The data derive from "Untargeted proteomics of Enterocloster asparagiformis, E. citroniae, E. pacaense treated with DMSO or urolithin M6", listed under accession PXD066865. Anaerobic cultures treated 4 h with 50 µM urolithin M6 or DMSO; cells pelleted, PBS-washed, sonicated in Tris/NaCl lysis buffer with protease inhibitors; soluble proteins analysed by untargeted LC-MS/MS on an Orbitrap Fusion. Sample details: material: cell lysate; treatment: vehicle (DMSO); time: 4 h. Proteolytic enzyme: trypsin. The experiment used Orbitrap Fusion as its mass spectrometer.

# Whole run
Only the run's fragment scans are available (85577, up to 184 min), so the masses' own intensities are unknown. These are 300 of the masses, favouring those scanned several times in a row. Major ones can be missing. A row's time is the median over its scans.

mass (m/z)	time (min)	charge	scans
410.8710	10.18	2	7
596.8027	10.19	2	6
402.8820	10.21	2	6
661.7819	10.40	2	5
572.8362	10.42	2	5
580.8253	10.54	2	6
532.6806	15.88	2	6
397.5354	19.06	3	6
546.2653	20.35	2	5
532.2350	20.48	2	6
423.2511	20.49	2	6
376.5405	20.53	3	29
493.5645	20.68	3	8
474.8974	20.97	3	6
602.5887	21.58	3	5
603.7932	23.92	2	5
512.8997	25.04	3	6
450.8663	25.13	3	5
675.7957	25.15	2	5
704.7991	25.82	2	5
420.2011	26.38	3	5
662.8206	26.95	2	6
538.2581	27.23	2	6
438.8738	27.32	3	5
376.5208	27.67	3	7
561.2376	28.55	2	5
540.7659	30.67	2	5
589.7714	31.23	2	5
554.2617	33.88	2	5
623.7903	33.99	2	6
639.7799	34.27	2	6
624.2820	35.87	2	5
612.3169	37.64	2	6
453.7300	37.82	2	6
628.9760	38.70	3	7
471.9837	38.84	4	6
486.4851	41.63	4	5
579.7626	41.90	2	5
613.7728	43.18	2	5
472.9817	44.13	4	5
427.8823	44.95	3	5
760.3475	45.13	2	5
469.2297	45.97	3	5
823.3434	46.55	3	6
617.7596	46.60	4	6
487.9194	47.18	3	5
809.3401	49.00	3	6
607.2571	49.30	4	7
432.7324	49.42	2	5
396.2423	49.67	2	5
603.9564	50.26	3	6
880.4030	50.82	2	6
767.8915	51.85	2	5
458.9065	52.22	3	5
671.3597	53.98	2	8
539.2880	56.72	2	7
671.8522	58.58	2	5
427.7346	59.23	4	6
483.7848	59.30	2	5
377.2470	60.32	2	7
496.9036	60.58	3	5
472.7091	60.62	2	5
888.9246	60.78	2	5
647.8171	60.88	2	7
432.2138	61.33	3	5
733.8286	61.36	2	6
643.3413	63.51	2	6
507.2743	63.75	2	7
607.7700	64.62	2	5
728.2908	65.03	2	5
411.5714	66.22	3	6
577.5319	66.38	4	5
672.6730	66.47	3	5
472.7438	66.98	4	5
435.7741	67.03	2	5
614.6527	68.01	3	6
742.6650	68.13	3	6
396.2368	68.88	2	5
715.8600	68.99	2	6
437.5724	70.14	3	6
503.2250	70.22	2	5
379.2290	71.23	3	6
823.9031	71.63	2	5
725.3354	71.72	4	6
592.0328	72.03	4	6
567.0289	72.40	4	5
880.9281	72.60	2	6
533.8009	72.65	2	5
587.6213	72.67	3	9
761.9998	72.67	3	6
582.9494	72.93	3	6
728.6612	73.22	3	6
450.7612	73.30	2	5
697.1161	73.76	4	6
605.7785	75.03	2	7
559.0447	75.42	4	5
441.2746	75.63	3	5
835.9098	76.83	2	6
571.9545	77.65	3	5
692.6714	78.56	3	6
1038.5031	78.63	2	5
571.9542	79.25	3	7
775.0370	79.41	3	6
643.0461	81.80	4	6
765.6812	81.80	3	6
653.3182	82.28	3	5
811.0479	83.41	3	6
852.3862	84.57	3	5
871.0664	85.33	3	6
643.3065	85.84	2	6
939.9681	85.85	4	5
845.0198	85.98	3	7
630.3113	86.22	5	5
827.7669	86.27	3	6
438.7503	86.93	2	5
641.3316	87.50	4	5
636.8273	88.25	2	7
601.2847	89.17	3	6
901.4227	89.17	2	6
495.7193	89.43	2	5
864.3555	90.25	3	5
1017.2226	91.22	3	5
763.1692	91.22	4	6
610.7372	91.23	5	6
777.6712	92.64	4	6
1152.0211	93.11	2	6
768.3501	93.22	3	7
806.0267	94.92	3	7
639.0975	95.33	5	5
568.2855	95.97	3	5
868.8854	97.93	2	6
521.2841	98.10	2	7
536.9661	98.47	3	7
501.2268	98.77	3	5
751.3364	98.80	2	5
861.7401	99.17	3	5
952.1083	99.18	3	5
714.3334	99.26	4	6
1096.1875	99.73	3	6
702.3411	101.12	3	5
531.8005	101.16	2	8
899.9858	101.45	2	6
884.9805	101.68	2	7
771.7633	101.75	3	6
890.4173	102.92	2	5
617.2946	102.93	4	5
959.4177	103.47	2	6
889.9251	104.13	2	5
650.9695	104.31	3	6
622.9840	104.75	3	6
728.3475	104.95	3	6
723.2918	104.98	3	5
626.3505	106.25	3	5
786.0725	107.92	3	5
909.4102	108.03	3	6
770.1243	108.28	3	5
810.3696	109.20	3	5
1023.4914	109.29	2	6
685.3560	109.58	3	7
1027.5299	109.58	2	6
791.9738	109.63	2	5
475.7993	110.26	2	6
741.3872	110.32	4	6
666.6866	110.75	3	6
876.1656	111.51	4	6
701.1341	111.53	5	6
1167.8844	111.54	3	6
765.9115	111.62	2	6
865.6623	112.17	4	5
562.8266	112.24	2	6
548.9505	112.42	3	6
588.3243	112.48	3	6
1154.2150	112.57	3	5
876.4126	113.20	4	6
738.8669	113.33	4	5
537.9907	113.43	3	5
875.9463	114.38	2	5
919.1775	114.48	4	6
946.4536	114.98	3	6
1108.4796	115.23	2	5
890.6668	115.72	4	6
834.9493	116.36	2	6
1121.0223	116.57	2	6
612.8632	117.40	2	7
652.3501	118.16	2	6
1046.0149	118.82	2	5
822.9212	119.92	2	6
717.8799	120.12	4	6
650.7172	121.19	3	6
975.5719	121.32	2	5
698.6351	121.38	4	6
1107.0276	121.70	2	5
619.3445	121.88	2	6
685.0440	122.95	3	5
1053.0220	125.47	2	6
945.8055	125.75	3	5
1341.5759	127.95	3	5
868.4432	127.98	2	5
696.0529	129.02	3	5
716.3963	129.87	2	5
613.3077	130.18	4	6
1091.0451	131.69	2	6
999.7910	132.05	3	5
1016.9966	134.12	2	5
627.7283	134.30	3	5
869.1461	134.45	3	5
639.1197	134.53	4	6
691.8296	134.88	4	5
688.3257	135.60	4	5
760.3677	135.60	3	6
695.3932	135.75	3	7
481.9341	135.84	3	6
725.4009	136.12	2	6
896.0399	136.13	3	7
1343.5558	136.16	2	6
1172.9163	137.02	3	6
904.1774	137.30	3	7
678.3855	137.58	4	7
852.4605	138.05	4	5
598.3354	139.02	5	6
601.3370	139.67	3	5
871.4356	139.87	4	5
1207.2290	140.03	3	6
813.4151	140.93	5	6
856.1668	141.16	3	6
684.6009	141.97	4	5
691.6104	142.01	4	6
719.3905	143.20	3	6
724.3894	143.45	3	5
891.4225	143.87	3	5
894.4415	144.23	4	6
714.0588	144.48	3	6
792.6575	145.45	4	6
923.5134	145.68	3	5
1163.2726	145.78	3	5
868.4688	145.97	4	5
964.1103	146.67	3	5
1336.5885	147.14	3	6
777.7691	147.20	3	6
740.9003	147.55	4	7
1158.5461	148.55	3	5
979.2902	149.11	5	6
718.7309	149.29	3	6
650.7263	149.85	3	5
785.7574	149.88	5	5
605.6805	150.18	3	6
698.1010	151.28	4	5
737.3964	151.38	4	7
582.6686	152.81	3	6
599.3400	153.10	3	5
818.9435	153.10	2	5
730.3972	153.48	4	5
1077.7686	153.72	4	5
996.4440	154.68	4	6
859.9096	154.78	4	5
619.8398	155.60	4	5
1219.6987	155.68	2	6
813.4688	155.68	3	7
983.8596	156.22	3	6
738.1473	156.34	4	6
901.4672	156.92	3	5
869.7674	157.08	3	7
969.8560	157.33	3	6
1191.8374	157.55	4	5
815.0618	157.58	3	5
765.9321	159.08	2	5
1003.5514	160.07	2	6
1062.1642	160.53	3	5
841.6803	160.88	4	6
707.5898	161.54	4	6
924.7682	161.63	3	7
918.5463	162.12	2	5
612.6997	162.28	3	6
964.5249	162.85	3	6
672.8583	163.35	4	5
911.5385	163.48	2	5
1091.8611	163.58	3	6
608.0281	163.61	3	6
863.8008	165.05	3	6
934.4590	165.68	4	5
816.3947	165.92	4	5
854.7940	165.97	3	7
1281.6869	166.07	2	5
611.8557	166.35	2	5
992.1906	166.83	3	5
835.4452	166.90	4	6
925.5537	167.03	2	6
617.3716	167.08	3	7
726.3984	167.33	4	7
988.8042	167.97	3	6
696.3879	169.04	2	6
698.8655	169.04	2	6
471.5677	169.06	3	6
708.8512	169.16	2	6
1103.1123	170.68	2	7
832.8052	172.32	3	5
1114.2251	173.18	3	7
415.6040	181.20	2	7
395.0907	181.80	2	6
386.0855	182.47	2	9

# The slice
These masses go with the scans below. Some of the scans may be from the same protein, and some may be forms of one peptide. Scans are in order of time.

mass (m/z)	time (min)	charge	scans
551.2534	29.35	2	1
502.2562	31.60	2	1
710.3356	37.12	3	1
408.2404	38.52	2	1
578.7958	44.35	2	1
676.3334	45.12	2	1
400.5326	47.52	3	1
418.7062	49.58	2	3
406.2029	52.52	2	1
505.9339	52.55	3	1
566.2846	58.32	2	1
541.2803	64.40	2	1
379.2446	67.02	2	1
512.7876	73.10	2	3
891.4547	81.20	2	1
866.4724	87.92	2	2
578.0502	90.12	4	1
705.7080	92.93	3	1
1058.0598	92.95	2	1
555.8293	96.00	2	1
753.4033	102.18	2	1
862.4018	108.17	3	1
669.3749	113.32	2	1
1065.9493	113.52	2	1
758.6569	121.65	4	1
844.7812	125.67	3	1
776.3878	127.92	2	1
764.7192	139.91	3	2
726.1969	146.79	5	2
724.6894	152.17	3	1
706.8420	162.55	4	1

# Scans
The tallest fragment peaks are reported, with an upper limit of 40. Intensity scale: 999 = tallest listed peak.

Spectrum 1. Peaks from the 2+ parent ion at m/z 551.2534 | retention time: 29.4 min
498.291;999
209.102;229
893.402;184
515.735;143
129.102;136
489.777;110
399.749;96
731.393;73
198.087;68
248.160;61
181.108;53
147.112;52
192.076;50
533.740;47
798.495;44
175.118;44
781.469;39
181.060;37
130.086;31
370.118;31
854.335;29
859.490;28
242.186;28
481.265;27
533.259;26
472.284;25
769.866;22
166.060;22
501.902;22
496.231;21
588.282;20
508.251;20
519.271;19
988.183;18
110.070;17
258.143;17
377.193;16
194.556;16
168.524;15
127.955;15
Fragment ions: no ion series assigned
Match: unknown

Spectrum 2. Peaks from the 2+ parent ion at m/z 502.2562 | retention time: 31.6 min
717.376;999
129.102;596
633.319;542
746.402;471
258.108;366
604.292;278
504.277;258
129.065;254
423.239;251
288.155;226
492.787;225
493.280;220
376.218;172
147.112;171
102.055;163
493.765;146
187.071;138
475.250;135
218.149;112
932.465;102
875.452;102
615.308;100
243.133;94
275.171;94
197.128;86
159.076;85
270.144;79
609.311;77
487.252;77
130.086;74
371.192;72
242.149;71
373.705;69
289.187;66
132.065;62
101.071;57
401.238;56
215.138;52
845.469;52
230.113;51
Fragment ions:
mz,ion
101.071,a2
102.055,E immonium
129.065,b2
129.102,y1-H2O
130.086,y1-NH3
147.112,y1
159.076,internal-SA
187.071,internal-GE
215.138,internal-EL-CO
218.149,y2
230.113,a3
243.133,internal-EL
258.108,b3
289.187,y3
371.192,b4
373.705,y7^2
376.218,y4
487.252,y5-NH3
504.277,y5
615.308,y6-H2O
633.319,y6
746.402,y7
875.452,y8
932.465,y9
Match: AGELEQSAAK - 0.99
Source protein: ATP synthase subunit beta (atpD, C0DBM1, [Clostridium] asparagiforme)

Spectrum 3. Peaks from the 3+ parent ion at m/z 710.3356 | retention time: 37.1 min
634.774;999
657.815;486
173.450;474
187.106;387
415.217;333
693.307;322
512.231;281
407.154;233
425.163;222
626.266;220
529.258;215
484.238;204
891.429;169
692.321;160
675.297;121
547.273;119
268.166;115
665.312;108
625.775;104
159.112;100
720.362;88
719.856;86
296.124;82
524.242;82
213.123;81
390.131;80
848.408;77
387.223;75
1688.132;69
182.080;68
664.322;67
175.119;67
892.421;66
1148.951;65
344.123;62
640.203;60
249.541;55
Fragment ions: no ion series assigned
Match: unidentified

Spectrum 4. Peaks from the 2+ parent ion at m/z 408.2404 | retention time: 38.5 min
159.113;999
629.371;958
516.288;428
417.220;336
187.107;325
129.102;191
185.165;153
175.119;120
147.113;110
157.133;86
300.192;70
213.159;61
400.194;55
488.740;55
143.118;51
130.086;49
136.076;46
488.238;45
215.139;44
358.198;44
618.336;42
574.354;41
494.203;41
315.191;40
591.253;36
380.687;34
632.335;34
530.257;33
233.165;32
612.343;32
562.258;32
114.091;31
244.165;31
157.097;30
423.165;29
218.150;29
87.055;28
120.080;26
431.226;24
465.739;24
Fragment ions:
mz,ion
87.055,N immonium
159.113,a2
175.119,y1
185.165,internal-VL-CO
187.107,b2
213.159,internal-VL
300.192,b3
315.191,y5^2
400.194,y3-NH3
417.220,y3
516.288,y4
612.343,y5-NH3
629.371,y5
Match: SVLVNQR - 0.95
Source protein: ATPase (GPL26_08190, A0AA41K5L2, Enterocloster citroniae)

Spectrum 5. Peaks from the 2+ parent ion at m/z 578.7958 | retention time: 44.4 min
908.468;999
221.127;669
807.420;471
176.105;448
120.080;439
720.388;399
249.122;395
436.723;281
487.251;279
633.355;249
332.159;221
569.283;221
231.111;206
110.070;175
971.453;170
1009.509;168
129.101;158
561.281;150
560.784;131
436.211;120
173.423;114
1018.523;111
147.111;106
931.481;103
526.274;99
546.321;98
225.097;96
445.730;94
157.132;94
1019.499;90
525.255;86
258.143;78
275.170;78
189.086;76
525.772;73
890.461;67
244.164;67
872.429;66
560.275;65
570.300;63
Fragment ions:
mz,ion
120.080,F immonium
129.101,y1-H2O
147.111,y1
189.086,internal-TS
221.127,a2
231.111,b2-H2O
249.122,b2
258.143,y2-NH3
275.170,y2
332.159,b3-H2O
445.730,y9-H2O^2
546.321,y5
633.355,y6
720.388,y7
807.420,y8
890.461,y9-H2O
908.468,y9
1009.509,y10
Match: FTTSSSGTLQK - 0.99
Source protein: Cell wall-binding repeat protein (CLOSTASPAR_00991, C0CVI8, [Clostridium] asparagiforme)

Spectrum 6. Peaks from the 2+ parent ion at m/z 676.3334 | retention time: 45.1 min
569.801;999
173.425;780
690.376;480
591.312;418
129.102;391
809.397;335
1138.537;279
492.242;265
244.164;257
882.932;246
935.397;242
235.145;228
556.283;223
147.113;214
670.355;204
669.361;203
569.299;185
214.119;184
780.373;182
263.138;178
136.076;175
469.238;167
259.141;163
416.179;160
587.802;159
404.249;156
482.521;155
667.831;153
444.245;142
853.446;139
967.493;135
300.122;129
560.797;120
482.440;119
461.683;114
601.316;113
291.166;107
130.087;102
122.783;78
Fragment ions:
mz,ion
129.102,y1-H2O
130.087,y1-NH3
136.076,Y immonium
147.113,y1
214.119,b2
291.166,y3
492.242,y5
591.312,y6
667.831,precursor-NH3^2
690.376,y7
853.446,y8
967.493,y9
1138.537,y11
Match: VNGNNYVVNSSGK - 0.99
Source protein: Cell wall-binding repeat protein (CLOSTASPAR_00991, C0CVI8, [Clostridium] asparagiforme)

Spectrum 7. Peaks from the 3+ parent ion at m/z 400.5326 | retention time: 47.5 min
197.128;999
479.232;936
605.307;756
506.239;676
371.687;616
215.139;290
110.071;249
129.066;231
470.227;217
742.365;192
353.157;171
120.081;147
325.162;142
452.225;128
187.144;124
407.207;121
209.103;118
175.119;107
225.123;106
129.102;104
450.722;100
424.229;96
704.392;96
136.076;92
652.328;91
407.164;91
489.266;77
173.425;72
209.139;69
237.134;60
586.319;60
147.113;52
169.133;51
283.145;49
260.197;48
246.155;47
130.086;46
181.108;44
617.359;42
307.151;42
Fragment ions:
mz,ion
110.071,H immonium
175.119,y1
181.108,internal-AH-CO
209.103,internal-AH
209.139,internal-HV-CO
215.139,a2
225.123,b2-H2O
237.134,internal-HV
246.155,y2
353.157,internal-GSAH
371.687,y6^2
407.207,y7^2
450.722,y8^2
470.227,y9-H2O^2
479.232,y9^2
506.239,y4
605.307,y5
742.365,y6
Match: EIGSAHVVC[+58.0055]AR - 0.90
Source protein: UPF0340 protein CLOSTASPAR_02171 (CLOSTASPAR_02171, C0CYU4, [Clostridium] asparagiforme)

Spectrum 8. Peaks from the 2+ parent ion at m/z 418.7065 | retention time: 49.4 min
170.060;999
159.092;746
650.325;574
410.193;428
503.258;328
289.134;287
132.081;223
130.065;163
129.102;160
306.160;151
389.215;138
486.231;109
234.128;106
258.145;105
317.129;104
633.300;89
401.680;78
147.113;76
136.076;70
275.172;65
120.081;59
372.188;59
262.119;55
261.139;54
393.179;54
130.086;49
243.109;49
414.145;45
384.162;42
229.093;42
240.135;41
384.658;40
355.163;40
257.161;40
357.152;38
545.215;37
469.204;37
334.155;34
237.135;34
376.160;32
Fragment ions: no ion series assigned
Match: no confident match

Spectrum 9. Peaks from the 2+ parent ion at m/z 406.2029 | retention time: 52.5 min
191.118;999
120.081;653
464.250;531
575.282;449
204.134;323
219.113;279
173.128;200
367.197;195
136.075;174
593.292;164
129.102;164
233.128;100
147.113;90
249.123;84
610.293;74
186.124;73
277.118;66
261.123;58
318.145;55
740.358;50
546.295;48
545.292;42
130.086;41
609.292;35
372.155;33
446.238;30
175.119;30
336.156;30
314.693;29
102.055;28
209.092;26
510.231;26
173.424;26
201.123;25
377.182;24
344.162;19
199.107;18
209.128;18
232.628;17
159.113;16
Fragment ions:
mz,ion
102.055,E immonium
120.081,F immonium
129.102,y1-H2O
130.086,y1-NH3
136.075,Y immonium
147.113,y1
186.124,y2-H2O
191.118,a2
204.134,y2
219.113,b2
232.628,y4^2
233.128,internal-PY-CO
249.123,internal-FE-CO
261.123,internal-PY
277.118,internal-FE
318.145,internal-PYG
367.197,y3
446.238,y4-H2O
464.250,y4
575.282,y5-H2O
593.292,y5
740.358,y6
Match: AFEPYGK - 0.99
Source protein: ATPase (GPL26_08190, A0AA41K5L2, Enterocloster citroniae)

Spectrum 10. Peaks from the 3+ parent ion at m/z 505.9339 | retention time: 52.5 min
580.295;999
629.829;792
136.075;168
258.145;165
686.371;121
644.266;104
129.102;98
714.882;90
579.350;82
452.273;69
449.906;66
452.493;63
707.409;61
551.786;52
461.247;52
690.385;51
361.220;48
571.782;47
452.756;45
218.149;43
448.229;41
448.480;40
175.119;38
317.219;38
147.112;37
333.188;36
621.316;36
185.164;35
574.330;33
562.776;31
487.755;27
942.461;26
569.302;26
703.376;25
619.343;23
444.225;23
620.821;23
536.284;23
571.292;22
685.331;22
Fragment ions:
mz,ion
175.119,y1
258.145,b3
333.188,y3
444.225,y4-NH3
461.247,y4
487.755,y8^2
551.786,y9^2
571.292,y10-H2O^2
571.782,y10-NH3^2
574.330,y5
580.295,y10^2
620.821,y11-H2O^2
621.316,y11-NH3^2
629.829,y11^2
686.371,y12^2
703.376,y6
714.882,y13^2
942.461,b9
Match: SGLVGQRDELQASR - 0.99
Source protein: a variant or close relative of ATPase (GPL26_08190, A0AA41K5L2, Enterocloster citroniae)

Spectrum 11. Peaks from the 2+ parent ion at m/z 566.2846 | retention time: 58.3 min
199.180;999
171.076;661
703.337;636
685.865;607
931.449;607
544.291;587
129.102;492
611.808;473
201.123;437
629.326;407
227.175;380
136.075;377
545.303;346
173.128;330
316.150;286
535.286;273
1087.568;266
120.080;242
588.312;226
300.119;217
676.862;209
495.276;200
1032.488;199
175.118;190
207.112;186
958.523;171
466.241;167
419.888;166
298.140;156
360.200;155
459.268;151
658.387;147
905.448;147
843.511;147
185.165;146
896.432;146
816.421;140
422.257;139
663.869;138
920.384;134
Fragment ions:
mz,ion
173.128,a2
175.118,y1
201.123,b2
298.140,b3-H2O
316.150,b3
360.200,y3
459.268,y4
588.312,y5
703.337,y6
816.421,y7
931.449,y8
1032.488,y9
Match: VTDIDEVANR - 0.99
Source protein: Transcription-repair-coupling factor (mfd, A0ABV1D641, Enterocloster hominis)

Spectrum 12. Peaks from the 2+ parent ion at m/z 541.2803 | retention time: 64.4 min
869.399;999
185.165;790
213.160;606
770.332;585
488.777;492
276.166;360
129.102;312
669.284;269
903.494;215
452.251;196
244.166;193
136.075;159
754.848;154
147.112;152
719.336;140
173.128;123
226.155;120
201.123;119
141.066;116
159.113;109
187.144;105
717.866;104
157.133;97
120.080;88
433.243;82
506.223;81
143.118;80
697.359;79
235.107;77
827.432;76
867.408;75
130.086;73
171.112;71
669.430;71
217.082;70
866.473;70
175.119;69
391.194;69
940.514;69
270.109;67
Fragment ions:
mz,ion
136.075,Y immonium
173.128,internal-VT-CO
175.119,y1
185.165,a2
201.123,internal-VT
213.160,b2
217.082,internal-DT
276.166,y2
391.194,y3
506.223,y4
669.284,y5
770.332,y6
869.399,y7
Match: LVVTYDDTR - 0.99
Source protein: Transcription-repair-coupling factor (mfd, A0ABV1D641, Enterocloster hominis)

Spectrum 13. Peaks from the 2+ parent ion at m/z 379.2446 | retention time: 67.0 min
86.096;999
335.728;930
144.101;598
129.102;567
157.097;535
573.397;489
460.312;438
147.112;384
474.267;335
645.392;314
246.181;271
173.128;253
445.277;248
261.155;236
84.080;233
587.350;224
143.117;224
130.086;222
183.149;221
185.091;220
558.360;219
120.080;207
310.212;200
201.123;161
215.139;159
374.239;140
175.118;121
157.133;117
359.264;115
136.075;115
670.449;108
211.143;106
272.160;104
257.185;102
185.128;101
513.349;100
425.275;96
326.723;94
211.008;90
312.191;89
Fragment ions:
mz,ion
84.080,K-NH3 immonium
86.096,L/I immonium
129.102,y1-H2O
130.086,y1-NH3
147.112,y1
157.097,a2
183.149,internal-PL-CO
185.091,b2
211.143,internal-PL
215.139,internal-LT
246.181,y2
312.191,internal-PLT
326.723,y6-H2O^2
335.728,y6^2
359.264,y3
425.275,internal-PLTL
460.312,y4
573.397,y5
670.449,y6
Match: SPLTLVK - 0.99
Source protein: PTS system sorbose subfamily IIB component (CLOSTASPAR_05119, C0D772, [Clostridium] asparagiforme)
Looks chimeric with: LSIALNK [z=2] - b2 201.123, y2 261.155, y3 374.239, y4 445.277, y5 558.360, y6 645.392

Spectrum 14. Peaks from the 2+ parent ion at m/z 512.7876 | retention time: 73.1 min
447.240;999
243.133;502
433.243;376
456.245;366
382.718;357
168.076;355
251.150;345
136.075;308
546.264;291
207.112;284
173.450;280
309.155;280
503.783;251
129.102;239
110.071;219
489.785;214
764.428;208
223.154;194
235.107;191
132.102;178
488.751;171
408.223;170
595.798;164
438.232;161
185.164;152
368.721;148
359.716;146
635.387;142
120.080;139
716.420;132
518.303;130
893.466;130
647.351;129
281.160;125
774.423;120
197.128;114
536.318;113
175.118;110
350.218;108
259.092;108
Fragment ions: no ion series assigned
Match: unassigned

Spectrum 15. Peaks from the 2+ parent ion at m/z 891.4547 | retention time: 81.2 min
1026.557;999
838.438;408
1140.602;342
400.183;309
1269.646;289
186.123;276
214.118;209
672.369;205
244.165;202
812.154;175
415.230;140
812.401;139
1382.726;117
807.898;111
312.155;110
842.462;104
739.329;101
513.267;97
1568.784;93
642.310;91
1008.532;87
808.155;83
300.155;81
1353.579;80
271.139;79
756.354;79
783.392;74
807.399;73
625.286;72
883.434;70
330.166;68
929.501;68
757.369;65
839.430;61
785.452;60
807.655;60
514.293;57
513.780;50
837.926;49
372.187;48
Fragment ions:
mz,ion
186.123,a2
214.118,b2
244.165,y2
271.139,b3
300.155,internal-GEI
372.187,a4
400.183,b4
415.230,y4
513.267,b5
513.780,y11^2
514.293,y5
625.286,b6-NH3
642.310,b6
672.369,y7
739.329,b7-NH3
756.354,b7
785.452,y8
842.462,y9
929.501,y10
1026.557,y11
1140.602,y12
1269.646,y13
1382.726,y14
1568.784,y16
Match: NVGEIENPSGLGTVGNPK - 0.99
Source protein: Fe-S cluster assembly scaffold protein NifU (nifU, A0A3E2VE29, Enterocloster citroniae)

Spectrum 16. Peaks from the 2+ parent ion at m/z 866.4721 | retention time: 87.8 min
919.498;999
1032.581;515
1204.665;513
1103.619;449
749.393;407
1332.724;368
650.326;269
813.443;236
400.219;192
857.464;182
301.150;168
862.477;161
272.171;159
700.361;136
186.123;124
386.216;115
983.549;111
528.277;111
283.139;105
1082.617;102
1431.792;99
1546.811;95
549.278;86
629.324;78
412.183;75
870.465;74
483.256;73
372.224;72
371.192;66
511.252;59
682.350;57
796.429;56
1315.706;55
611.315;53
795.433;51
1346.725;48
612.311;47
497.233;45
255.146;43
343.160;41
Fragment ions:
mz,ion
186.123,b2
255.146,y2-NH3
272.171,y2
283.139,b3-H2O
301.150,b3
343.160,internal-DVQ
372.224,a4
386.216,y3
400.219,b4
511.252,b5-NH3
528.277,b5
549.278,y4
611.315,b6-H2O
629.324,b6
650.326,y5
682.350,b7-H2O
700.361,b7
749.393,y6
795.433,b8-H2O
813.443,b8
857.464,precursor-H2O^2
862.477,y7
870.465,b9
919.498,y8
983.549,b10
1032.581,y9
1082.617,b11
1103.619,y10
1204.665,y11
1315.706,y12-NH3
1332.724,y12
1346.725,b13
1431.792,y13
1546.811,y14
Match: GKDVQTALGIVTYNPR - 0.75

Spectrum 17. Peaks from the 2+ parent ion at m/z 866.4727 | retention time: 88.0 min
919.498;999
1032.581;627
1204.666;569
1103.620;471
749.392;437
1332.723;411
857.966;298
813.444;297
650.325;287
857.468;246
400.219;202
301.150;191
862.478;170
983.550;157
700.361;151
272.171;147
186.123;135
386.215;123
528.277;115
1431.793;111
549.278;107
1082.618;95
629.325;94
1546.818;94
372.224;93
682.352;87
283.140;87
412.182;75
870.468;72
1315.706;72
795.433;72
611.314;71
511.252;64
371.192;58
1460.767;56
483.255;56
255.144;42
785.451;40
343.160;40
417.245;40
Fragment ions:
mz,ion
186.123,b2
255.144,y2-NH3
272.171,y2
283.140,b3-H2O
301.150,b3
343.160,internal-DVQ
372.224,a4
386.215,y3
400.219,b4
511.252,b5-NH3
528.277,b5
549.278,y4
611.314,b6-H2O
629.325,b6
650.325,y5
682.352,b7-H2O
700.361,b7
749.392,y6
785.451,a8
795.433,b8-H2O
813.444,b8
857.468,precursor-H2O^2
857.966,precursor-NH3^2
862.478,y7
870.468,b9
919.498,y8
983.550,b10
1032.581,y9
1082.618,b11
1103.620,y10
1204.666,y11
1315.706,y12-NH3
1332.723,y12
1431.793,y13
1460.767,b14
1546.818,y14
Match: GKDVQTALGIVTYNPR - 0.75

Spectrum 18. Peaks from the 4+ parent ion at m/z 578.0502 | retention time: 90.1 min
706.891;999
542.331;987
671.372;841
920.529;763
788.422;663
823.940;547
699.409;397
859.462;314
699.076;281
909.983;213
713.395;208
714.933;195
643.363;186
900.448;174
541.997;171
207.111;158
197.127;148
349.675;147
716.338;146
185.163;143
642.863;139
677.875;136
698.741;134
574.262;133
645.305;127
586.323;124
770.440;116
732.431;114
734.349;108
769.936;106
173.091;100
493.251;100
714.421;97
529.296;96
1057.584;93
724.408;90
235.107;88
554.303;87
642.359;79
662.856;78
Fragment ions:
mz,ion
173.091,internal-AT
197.127,internal-PV
207.111,internal-SF-CO
235.107,internal-SF
529.296,y9^2
554.303,y4
574.262,b7-H2O
586.323,y10^2
642.863,y11^2
643.363,y11^2 iso1
662.856,y12-NH3^2
671.372,y12^2
706.891,y13^2
716.338,b9-H2O
724.408,y6
734.349,b9
788.422,y14^2
823.940,y15^2
859.462,y16^2
909.983,y17^2
920.529,y8
1057.584,y9
Match: AGGSFATAAYAGLNHPVAVEHIR - 0.99
Source protein: UPF0340 protein CLOSTASPAR_02171 (CLOSTASPAR_02171, C0CYU4, [Clostridium] asparagiforme)

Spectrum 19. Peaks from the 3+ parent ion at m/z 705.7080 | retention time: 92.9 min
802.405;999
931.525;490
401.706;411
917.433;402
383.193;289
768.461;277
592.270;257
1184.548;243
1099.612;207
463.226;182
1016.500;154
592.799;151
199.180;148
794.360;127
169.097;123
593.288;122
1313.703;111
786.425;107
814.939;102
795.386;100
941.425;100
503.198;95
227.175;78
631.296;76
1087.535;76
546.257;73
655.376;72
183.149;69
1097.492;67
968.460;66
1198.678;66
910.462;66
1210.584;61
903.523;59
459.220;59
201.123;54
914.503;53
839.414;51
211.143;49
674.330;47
Fragment ions:
mz,ion
169.097,internal-PA
183.149,internal-PL-CO
211.143,internal-PL
383.193,internal-PAVD
401.706,y7^2
459.220,y8^2
463.226,y4
592.270,y5
592.799,y11^2
655.376,b6
674.330,y12^2
768.461,b7
802.405,y7
903.523,a8
914.503,b8-NH3
917.433,y8
931.525,b8
1016.500,y9
1087.535,y10
1099.612,b10
1198.678,b11
1313.703,b12
Match: KIVEQGIYPAVDPLESNSR - 0.99
Source protein: ATP synthase subunit beta (atpD, C0DBM1, [Clostridium] asparagiforme)

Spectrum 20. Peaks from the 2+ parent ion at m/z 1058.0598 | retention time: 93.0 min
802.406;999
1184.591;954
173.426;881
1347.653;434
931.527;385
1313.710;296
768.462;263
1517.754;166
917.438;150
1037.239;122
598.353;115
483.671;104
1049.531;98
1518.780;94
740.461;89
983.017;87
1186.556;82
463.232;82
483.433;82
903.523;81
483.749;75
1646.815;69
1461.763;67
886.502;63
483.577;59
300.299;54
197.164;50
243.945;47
The same neutral mass as scan 19, in a different charge state and at about the same time. The peaks in common include scan 19's b7, b8, b12, y7 and y8.
Fragment ions:
mz,ion
598.353,b5
768.462,b7
802.406,y7
917.438,y8
931.527,b8
1184.591,y11
1313.710,b12
1347.653,y12
1517.754,y14
Match: KIVEQGIYPAVDPLESNSR - 0.90
Source protein: ATP synthase subunit beta (atpD, C0DBM1, [Clostridium] asparagiforme)

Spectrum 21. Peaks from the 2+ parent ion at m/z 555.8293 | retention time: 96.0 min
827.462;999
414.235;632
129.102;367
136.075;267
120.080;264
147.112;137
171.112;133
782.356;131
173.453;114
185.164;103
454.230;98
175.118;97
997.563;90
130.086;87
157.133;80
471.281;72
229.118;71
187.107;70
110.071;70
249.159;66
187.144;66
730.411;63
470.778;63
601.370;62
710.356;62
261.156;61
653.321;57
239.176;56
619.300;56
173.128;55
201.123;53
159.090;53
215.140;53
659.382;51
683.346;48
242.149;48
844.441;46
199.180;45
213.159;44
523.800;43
Fragment ions:
mz,ion
129.102,y1-H2O
130.086,y1-NH3
147.112,y1
171.112,b2
261.156,y2
414.235,y7^2
454.230,internal-IPEN
470.778,y8^2
471.281,y8^2 iso1
601.370,y5
730.411,y6
827.462,y7
997.563,y9
Match: IGIPENILNK - 0.99
Source protein: Diguanylate cyclase (GGDEF)-like protein/putative nucleotidyltransferase with HDIG domain (ABID13_004412, A0ABV2G384, Enterocloster citroniae)

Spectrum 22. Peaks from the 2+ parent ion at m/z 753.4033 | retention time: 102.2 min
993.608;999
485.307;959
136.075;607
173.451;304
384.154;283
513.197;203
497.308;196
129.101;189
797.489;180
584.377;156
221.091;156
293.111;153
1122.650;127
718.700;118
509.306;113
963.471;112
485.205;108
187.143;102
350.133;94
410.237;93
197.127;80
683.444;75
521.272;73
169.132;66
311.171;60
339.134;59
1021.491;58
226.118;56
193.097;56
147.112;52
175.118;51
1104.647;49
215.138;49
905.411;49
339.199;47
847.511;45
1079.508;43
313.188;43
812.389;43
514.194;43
Fragment ions:
mz,ion
129.101,y1-H2O
136.075,Y immonium
147.112,y1
169.132,internal-PV-CO
193.097,a2
197.127,internal-PV
221.091,b2
226.118,internal-PQ
293.111,internal-YE
311.171,internal-PVN
313.188,internal-VNV
339.199,internal-PQL
350.133,internal-GYE
384.154,b3
410.237,internal-PVNV
485.205,a4
485.307,y4
497.308,y9^2
509.306,internal-PVNVV
513.197,b4
584.377,y5
683.444,y6
797.489,y7
905.411,b8-NH3
993.608,y9
1021.491,b9
1104.647,y10-H2O
1122.650,y10
Match: YGYEPVNVVPQLK - 0.99
Source protein: UPF0340 protein CLOSTASPAR_02171 (CLOSTASPAR_02171, C0CYU4, [Clostridium] asparagiforme)

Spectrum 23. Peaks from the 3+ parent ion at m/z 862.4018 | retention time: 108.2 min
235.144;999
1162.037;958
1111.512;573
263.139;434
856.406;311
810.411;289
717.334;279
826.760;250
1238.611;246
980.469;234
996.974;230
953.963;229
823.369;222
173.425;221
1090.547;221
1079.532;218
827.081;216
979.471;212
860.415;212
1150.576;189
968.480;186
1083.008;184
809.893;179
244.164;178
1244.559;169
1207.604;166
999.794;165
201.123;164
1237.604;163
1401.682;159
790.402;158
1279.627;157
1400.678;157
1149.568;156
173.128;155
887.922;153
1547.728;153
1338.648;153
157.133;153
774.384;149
Fragment ions:
mz,ion
235.144,a2
263.139,b2
774.384,y13^2
790.402,y7
809.893,y14^2
856.406,precursor-H2O^3
860.415,y15^2
996.974,y17^2
1083.008,y19^2
1090.547,y10
1111.512,y20^2
1162.037,y21^2
1237.604,y11
1238.611,y11 iso1
1400.678,y12
1401.682,y12 iso1
1547.728,y13
Match: VYTGGDSWTAFYFGDKNTSNVQK - 0.99
Source protein: Cell wall-binding repeat protein (CLOSTASPAR_00991, C0CVI8, [Clostridium] asparagiforme)

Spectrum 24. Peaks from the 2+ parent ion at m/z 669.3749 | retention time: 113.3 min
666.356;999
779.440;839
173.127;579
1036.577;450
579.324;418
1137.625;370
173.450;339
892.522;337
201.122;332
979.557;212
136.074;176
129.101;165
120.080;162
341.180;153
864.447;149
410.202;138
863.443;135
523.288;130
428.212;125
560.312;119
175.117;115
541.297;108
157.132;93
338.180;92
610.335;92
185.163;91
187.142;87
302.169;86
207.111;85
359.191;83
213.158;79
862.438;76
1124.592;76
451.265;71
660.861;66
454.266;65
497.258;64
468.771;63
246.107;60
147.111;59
Fragment ions:
mz,ion
136.074,Y immonium
173.127,a2
175.117,y1
201.122,b2
246.107,internal-TGS
302.169,b3
338.180,y2
341.180,b4-H2O
359.191,b4
428.212,b5-H2O
451.265,y3
541.297,b6-H2O
560.312,y11-H2O^2
579.324,y5
660.861,precursor-NH3^2
666.356,y6
779.440,y7
892.522,y8
979.557,y9
1036.577,y10
1137.625,y11
Match: SLTGSLLSGALYR - 0.99
Source protein: L-serine dehydratase (sdaAA, C0CYW5, [Clostridium] asparagiforme)

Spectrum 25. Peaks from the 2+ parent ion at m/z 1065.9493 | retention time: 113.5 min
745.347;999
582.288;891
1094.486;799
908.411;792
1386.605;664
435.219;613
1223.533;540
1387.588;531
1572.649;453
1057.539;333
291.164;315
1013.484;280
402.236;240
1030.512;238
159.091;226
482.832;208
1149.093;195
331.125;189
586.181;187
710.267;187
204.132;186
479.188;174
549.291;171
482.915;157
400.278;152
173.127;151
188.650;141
Fragment ions:
mz,ion
159.091,W immonium
204.132,y2
291.164,y3
331.125,internal-TND
435.219,y5
479.188,internal-YEW
582.288,y6
745.347,y7
908.411,y8
1094.486,y9
1223.533,y10
1386.605,y11
1572.649,y13
Match: LTNDDGEYEWYYFGSSGK - 0.85

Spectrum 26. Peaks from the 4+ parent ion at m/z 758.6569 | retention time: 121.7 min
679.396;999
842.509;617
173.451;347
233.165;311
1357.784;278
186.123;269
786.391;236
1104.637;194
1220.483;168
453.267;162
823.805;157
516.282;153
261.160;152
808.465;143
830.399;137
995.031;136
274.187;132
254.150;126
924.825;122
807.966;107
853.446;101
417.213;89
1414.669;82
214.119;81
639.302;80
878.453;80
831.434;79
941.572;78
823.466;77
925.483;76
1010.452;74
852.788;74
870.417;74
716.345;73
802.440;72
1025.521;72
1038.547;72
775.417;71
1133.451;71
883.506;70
Fragment ions:
mz,ion
186.123,y3-H2O^2
233.165,a2
254.150,internal-GVP
261.160,b2
417.213,internal-PGVY
453.267,y12^3
516.282,internal-PGVYV
679.396,y12^2
807.966,y15^2
808.465,y15^2 iso1
842.509,y7
852.788,y23^3
941.572,y8
1038.547,y19^2
1104.637,y9
1357.784,y12
Match: FLSQPFHVAENFTGVPGVYVPVKETIR - 0.90
Source protein: ATP synthase subunit beta (atpD, C0DBM1, [Clostridium] asparagiforme)

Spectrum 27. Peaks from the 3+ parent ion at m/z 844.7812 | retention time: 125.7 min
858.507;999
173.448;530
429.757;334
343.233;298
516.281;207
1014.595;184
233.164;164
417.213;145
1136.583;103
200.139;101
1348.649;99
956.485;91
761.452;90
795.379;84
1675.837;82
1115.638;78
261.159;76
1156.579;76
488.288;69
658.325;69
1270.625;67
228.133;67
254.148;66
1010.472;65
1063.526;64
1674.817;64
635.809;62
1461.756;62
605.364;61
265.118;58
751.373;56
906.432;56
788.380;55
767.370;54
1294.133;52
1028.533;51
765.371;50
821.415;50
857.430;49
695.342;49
Compared with scan 26, the neutral mass is about 499.28 Da lighter. Recurring here: that scan's b2. Shifted by that mass, divided by the ion's charge: scan 26's y7 to 343.233 (y3 here), y9 to 605.364 (y5 here), y12 to 858.507 (y8 here), y12^2 to 429.757 (y8^2 here).
Fragment ions:
mz,ion
233.164,a2
254.148,internal-GVP
261.159,b2
343.233,y3
417.213,internal-PGVY
429.757,y8^2
516.281,internal-PGVYV
605.364,y5
635.809,b11^2
761.452,y7
788.380,b14^2
857.430,b7
858.507,y8
906.432,b17-NH3^2
956.485,b8
1014.595,y10
1115.638,y11
1136.583,y21^2
1156.579,b10
1270.625,b11
1674.817,b15
Match: FLSQPFHVAENFTGVPGVYVPVK - 0.99
Source protein: ATP synthase subunit beta (atpD, C0DBM1, [Clostridium] asparagiforme)

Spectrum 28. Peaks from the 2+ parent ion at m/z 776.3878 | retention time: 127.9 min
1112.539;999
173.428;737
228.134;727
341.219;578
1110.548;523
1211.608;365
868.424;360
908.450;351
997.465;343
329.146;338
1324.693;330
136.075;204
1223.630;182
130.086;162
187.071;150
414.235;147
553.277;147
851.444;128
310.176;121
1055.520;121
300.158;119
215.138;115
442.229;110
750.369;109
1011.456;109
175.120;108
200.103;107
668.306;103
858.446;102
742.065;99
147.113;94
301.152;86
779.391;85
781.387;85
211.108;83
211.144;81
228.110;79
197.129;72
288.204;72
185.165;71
Fragment ions:
mz,ion
130.086,y1-NH3
136.075,Y immonium
147.113,y1
200.103,b3
300.158,internal-GEI
301.152,a4
310.176,y2
329.146,b4
414.235,a5
442.229,b5
553.277,y4
668.306,y5
781.387,y6
868.424,y7
997.465,y8
1110.548,y9
1223.630,y10
Match: AAGEILESLDGWYK - 0.99
Source protein: SH3 domain protein (CLOSTASPAR_05834, C0D984, [Clostridium] asparagiforme)

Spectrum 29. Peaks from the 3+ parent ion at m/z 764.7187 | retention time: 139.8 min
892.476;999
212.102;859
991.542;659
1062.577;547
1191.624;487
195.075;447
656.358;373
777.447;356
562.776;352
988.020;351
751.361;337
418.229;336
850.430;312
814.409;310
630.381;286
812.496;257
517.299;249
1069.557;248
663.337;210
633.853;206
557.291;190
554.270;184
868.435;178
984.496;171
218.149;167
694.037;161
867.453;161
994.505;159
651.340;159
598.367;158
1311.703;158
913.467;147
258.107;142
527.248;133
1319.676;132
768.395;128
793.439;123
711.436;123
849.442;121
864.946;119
Fragment ions:
mz,ion
527.248,b11^2
562.776,b12^2
793.439,y7
1069.557,y9
Match: IGSHSSGEIGQAVFEAIYGELK - 0.50
Source protein: UPF0340 protein CLOSTASPAR_02171 (CLOSTASPAR_02171, C0CYU4, [Clostridium] asparagiforme), if the peptide is right

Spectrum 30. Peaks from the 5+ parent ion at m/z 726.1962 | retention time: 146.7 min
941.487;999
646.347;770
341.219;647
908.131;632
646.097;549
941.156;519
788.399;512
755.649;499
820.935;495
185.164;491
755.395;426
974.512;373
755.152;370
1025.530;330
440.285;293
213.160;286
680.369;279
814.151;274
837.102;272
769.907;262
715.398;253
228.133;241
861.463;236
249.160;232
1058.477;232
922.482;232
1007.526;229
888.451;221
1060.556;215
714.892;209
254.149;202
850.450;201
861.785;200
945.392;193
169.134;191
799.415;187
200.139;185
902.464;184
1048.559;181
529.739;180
Fragment ions:
mz,ion
185.164,a2
213.160,b2
254.149,internal-GPV
341.219,b3
440.285,b4
714.892,y13^2
715.398,y13^2 iso1
820.935,y15^2
888.451,y8
908.131,y24^3
941.156,y25^3
941.487,y25^3 iso1
1025.530,y28^3
Match: IVQVLGPVVDVLFEHNNLPDIKDALEVDNAGKR - 0.90
Source protein: ATP synthase subunit beta (atpD, C0DBM1, [Clostridium] asparagiforme)

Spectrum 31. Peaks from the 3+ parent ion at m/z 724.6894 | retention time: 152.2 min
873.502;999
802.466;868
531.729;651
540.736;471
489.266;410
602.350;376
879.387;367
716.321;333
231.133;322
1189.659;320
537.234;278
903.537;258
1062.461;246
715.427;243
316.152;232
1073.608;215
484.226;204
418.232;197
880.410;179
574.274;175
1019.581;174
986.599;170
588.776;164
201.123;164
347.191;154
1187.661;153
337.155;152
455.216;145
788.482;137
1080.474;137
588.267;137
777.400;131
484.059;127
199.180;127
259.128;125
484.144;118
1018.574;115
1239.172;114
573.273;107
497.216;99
Fragment ions:
mz,ion
259.128,y2-NH3
347.191,y3
418.232,y4
489.266,y5
602.350,y6
715.427,y7
802.466,y8
873.502,y9
986.599,y10
1073.608,y11
1187.661,y12
Match: [Acetyl]-M[Oxidation]EIEFNYNSLASLIAAAEK - 0.99
Source protein: L-serine dehydratase (sdaAA, C0CYW5, [Clostridium] asparagiforme)

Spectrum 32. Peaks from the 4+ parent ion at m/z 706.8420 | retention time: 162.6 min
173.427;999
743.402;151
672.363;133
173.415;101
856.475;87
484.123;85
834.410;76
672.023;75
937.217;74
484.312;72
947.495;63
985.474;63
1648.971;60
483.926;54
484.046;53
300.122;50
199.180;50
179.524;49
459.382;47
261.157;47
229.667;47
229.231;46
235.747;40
Fragment ions: no ion series assigned
Match: unassigned

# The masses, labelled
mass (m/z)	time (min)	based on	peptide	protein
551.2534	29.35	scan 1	unknown	-
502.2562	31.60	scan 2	AGELEQSAAK	atpD
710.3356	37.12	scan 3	unknown	-
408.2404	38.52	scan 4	SVLVNQR	ATPase (A0AA41K5L2)
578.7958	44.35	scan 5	FTTSSSGTLQK	Cell wall-binding repeat protein (C0CVI8)
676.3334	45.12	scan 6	VNGNNYVVNSSGK	Cell wall-binding repeat protein (C0CVI8)
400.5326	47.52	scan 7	EIGSAHVVC[+58.0055]AR	UPF0340 protein CLOSTASPAR_02171 (C0CYU4)
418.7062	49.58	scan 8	unknown	-
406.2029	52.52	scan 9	AFEPYGK	ATPase (A0AA41K5L2)
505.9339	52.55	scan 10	SGLVGQRDELQASR	a variant or close relative of ATPase (A0AA41K5L2)
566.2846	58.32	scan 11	VTDIDEVANR	mfd
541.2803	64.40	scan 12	LVVTYDDTR	mfd
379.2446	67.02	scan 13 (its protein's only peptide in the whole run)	SPLTLVK	PTS system sorbose subfamily IIB component (C0D772) (rests on one peptide)
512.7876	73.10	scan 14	unknown	-
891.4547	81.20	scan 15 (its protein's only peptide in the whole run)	NVGEIENPSGLGTVGNPK	nifU (rests on one peptide)
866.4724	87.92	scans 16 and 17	GKDVQTALGIVTYNPR (uncertain)	-
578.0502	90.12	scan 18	AGGSFATAAYAGLNHPVAVEHIR	UPF0340 protein CLOSTASPAR_02171 (C0CYU4)
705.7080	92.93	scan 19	KIVEQGIYPAVDPLESNSR	atpD
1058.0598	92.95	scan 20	KIVEQGIYPAVDPLESNSR	atpD
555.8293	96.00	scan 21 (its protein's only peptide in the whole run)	IGIPENILNK	Diguanylate cyclase (GGDEF)-like protein/putative nucleotidyltransferase with HDIG domain (A0ABV2G384) (rests on one peptide)
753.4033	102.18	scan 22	YGYEPVNVVPQLK	UPF0340 protein CLOSTASPAR_02171 (C0CYU4)
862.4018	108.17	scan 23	VYTGGDSWTAFYFGDKNTSNVQK	Cell wall-binding repeat protein (C0CVI8)
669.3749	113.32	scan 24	SLTGSLLSGALYR	sdaAA
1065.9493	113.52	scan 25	LTNDDGEYEWYYFGSSGK	-
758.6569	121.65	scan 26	FLSQPFHVAENFTGVPGVYVPVKETIR	atpD
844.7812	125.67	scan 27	FLSQPFHVAENFTGVPGVYVPVK	atpD
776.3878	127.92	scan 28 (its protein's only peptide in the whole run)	AAGEILESLDGWYK	SH3 domain protein (C0D984) (rests on one peptide)
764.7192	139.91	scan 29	IGSHSSGEIGQAVFEAIYGELK (only a guess)	UPF0340 protein CLOSTASPAR_02171 (C0CYU4), if the peptide is right
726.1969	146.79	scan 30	IVQVLGPVVDVLFEHNNLPDIKDALEVDNAGKR	atpD
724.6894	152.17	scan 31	[Acetyl]-M[Oxidation]EIEFNYNSLASLIAAAEK	sdaAA
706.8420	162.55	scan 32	unknown	-

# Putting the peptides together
- Scans 2, 19, 20, 26, 27 and 30: 5 peptides of ATP synthase subunit beta (atpD, C0DBM1, [Clostridium] asparagiforme). These scans cover residues 6-38, 326-344, 401-427 and 458-467 of its 467 residues.
- Scans 4, 9 and 10: 3 peptides of ATPase (GPL26_08190, A0AA41K5L2, Enterocloster citroniae) or of its close relatives.
- Scans 5, 6 and 23: 3 peptides of Cell wall-binding repeat protein (CLOSTASPAR_00991, C0CVI8, [Clostridium] asparagiforme). These scans cover residues 317-339, 391-403 and 418-428 of its 450 residues.
- Scans 7, 18 and 22: 3 peptides of UPF0340 protein CLOSTASPAR_02171 (CLOSTASPAR_02171, C0CYU4, [Clostridium] asparagiforme). These scans cover residues 110-145 and 174-184 of its 202 residues. Scan 29 may belong here too.
- Scans 11 and 12: 2 peptides of Transcription-repair-coupling factor (mfd, A0ABV1D641, Enterocloster hominis). These scans cover residues 52-60 and 860-869 of its 1191 residues.
- Scans 24 and 31: 2 peptides of L-serine dehydratase (sdaAA, C0CYW5, [Clostridium] asparagiforme). These scans cover residues 1-19 and 89-101 of its 313 residues.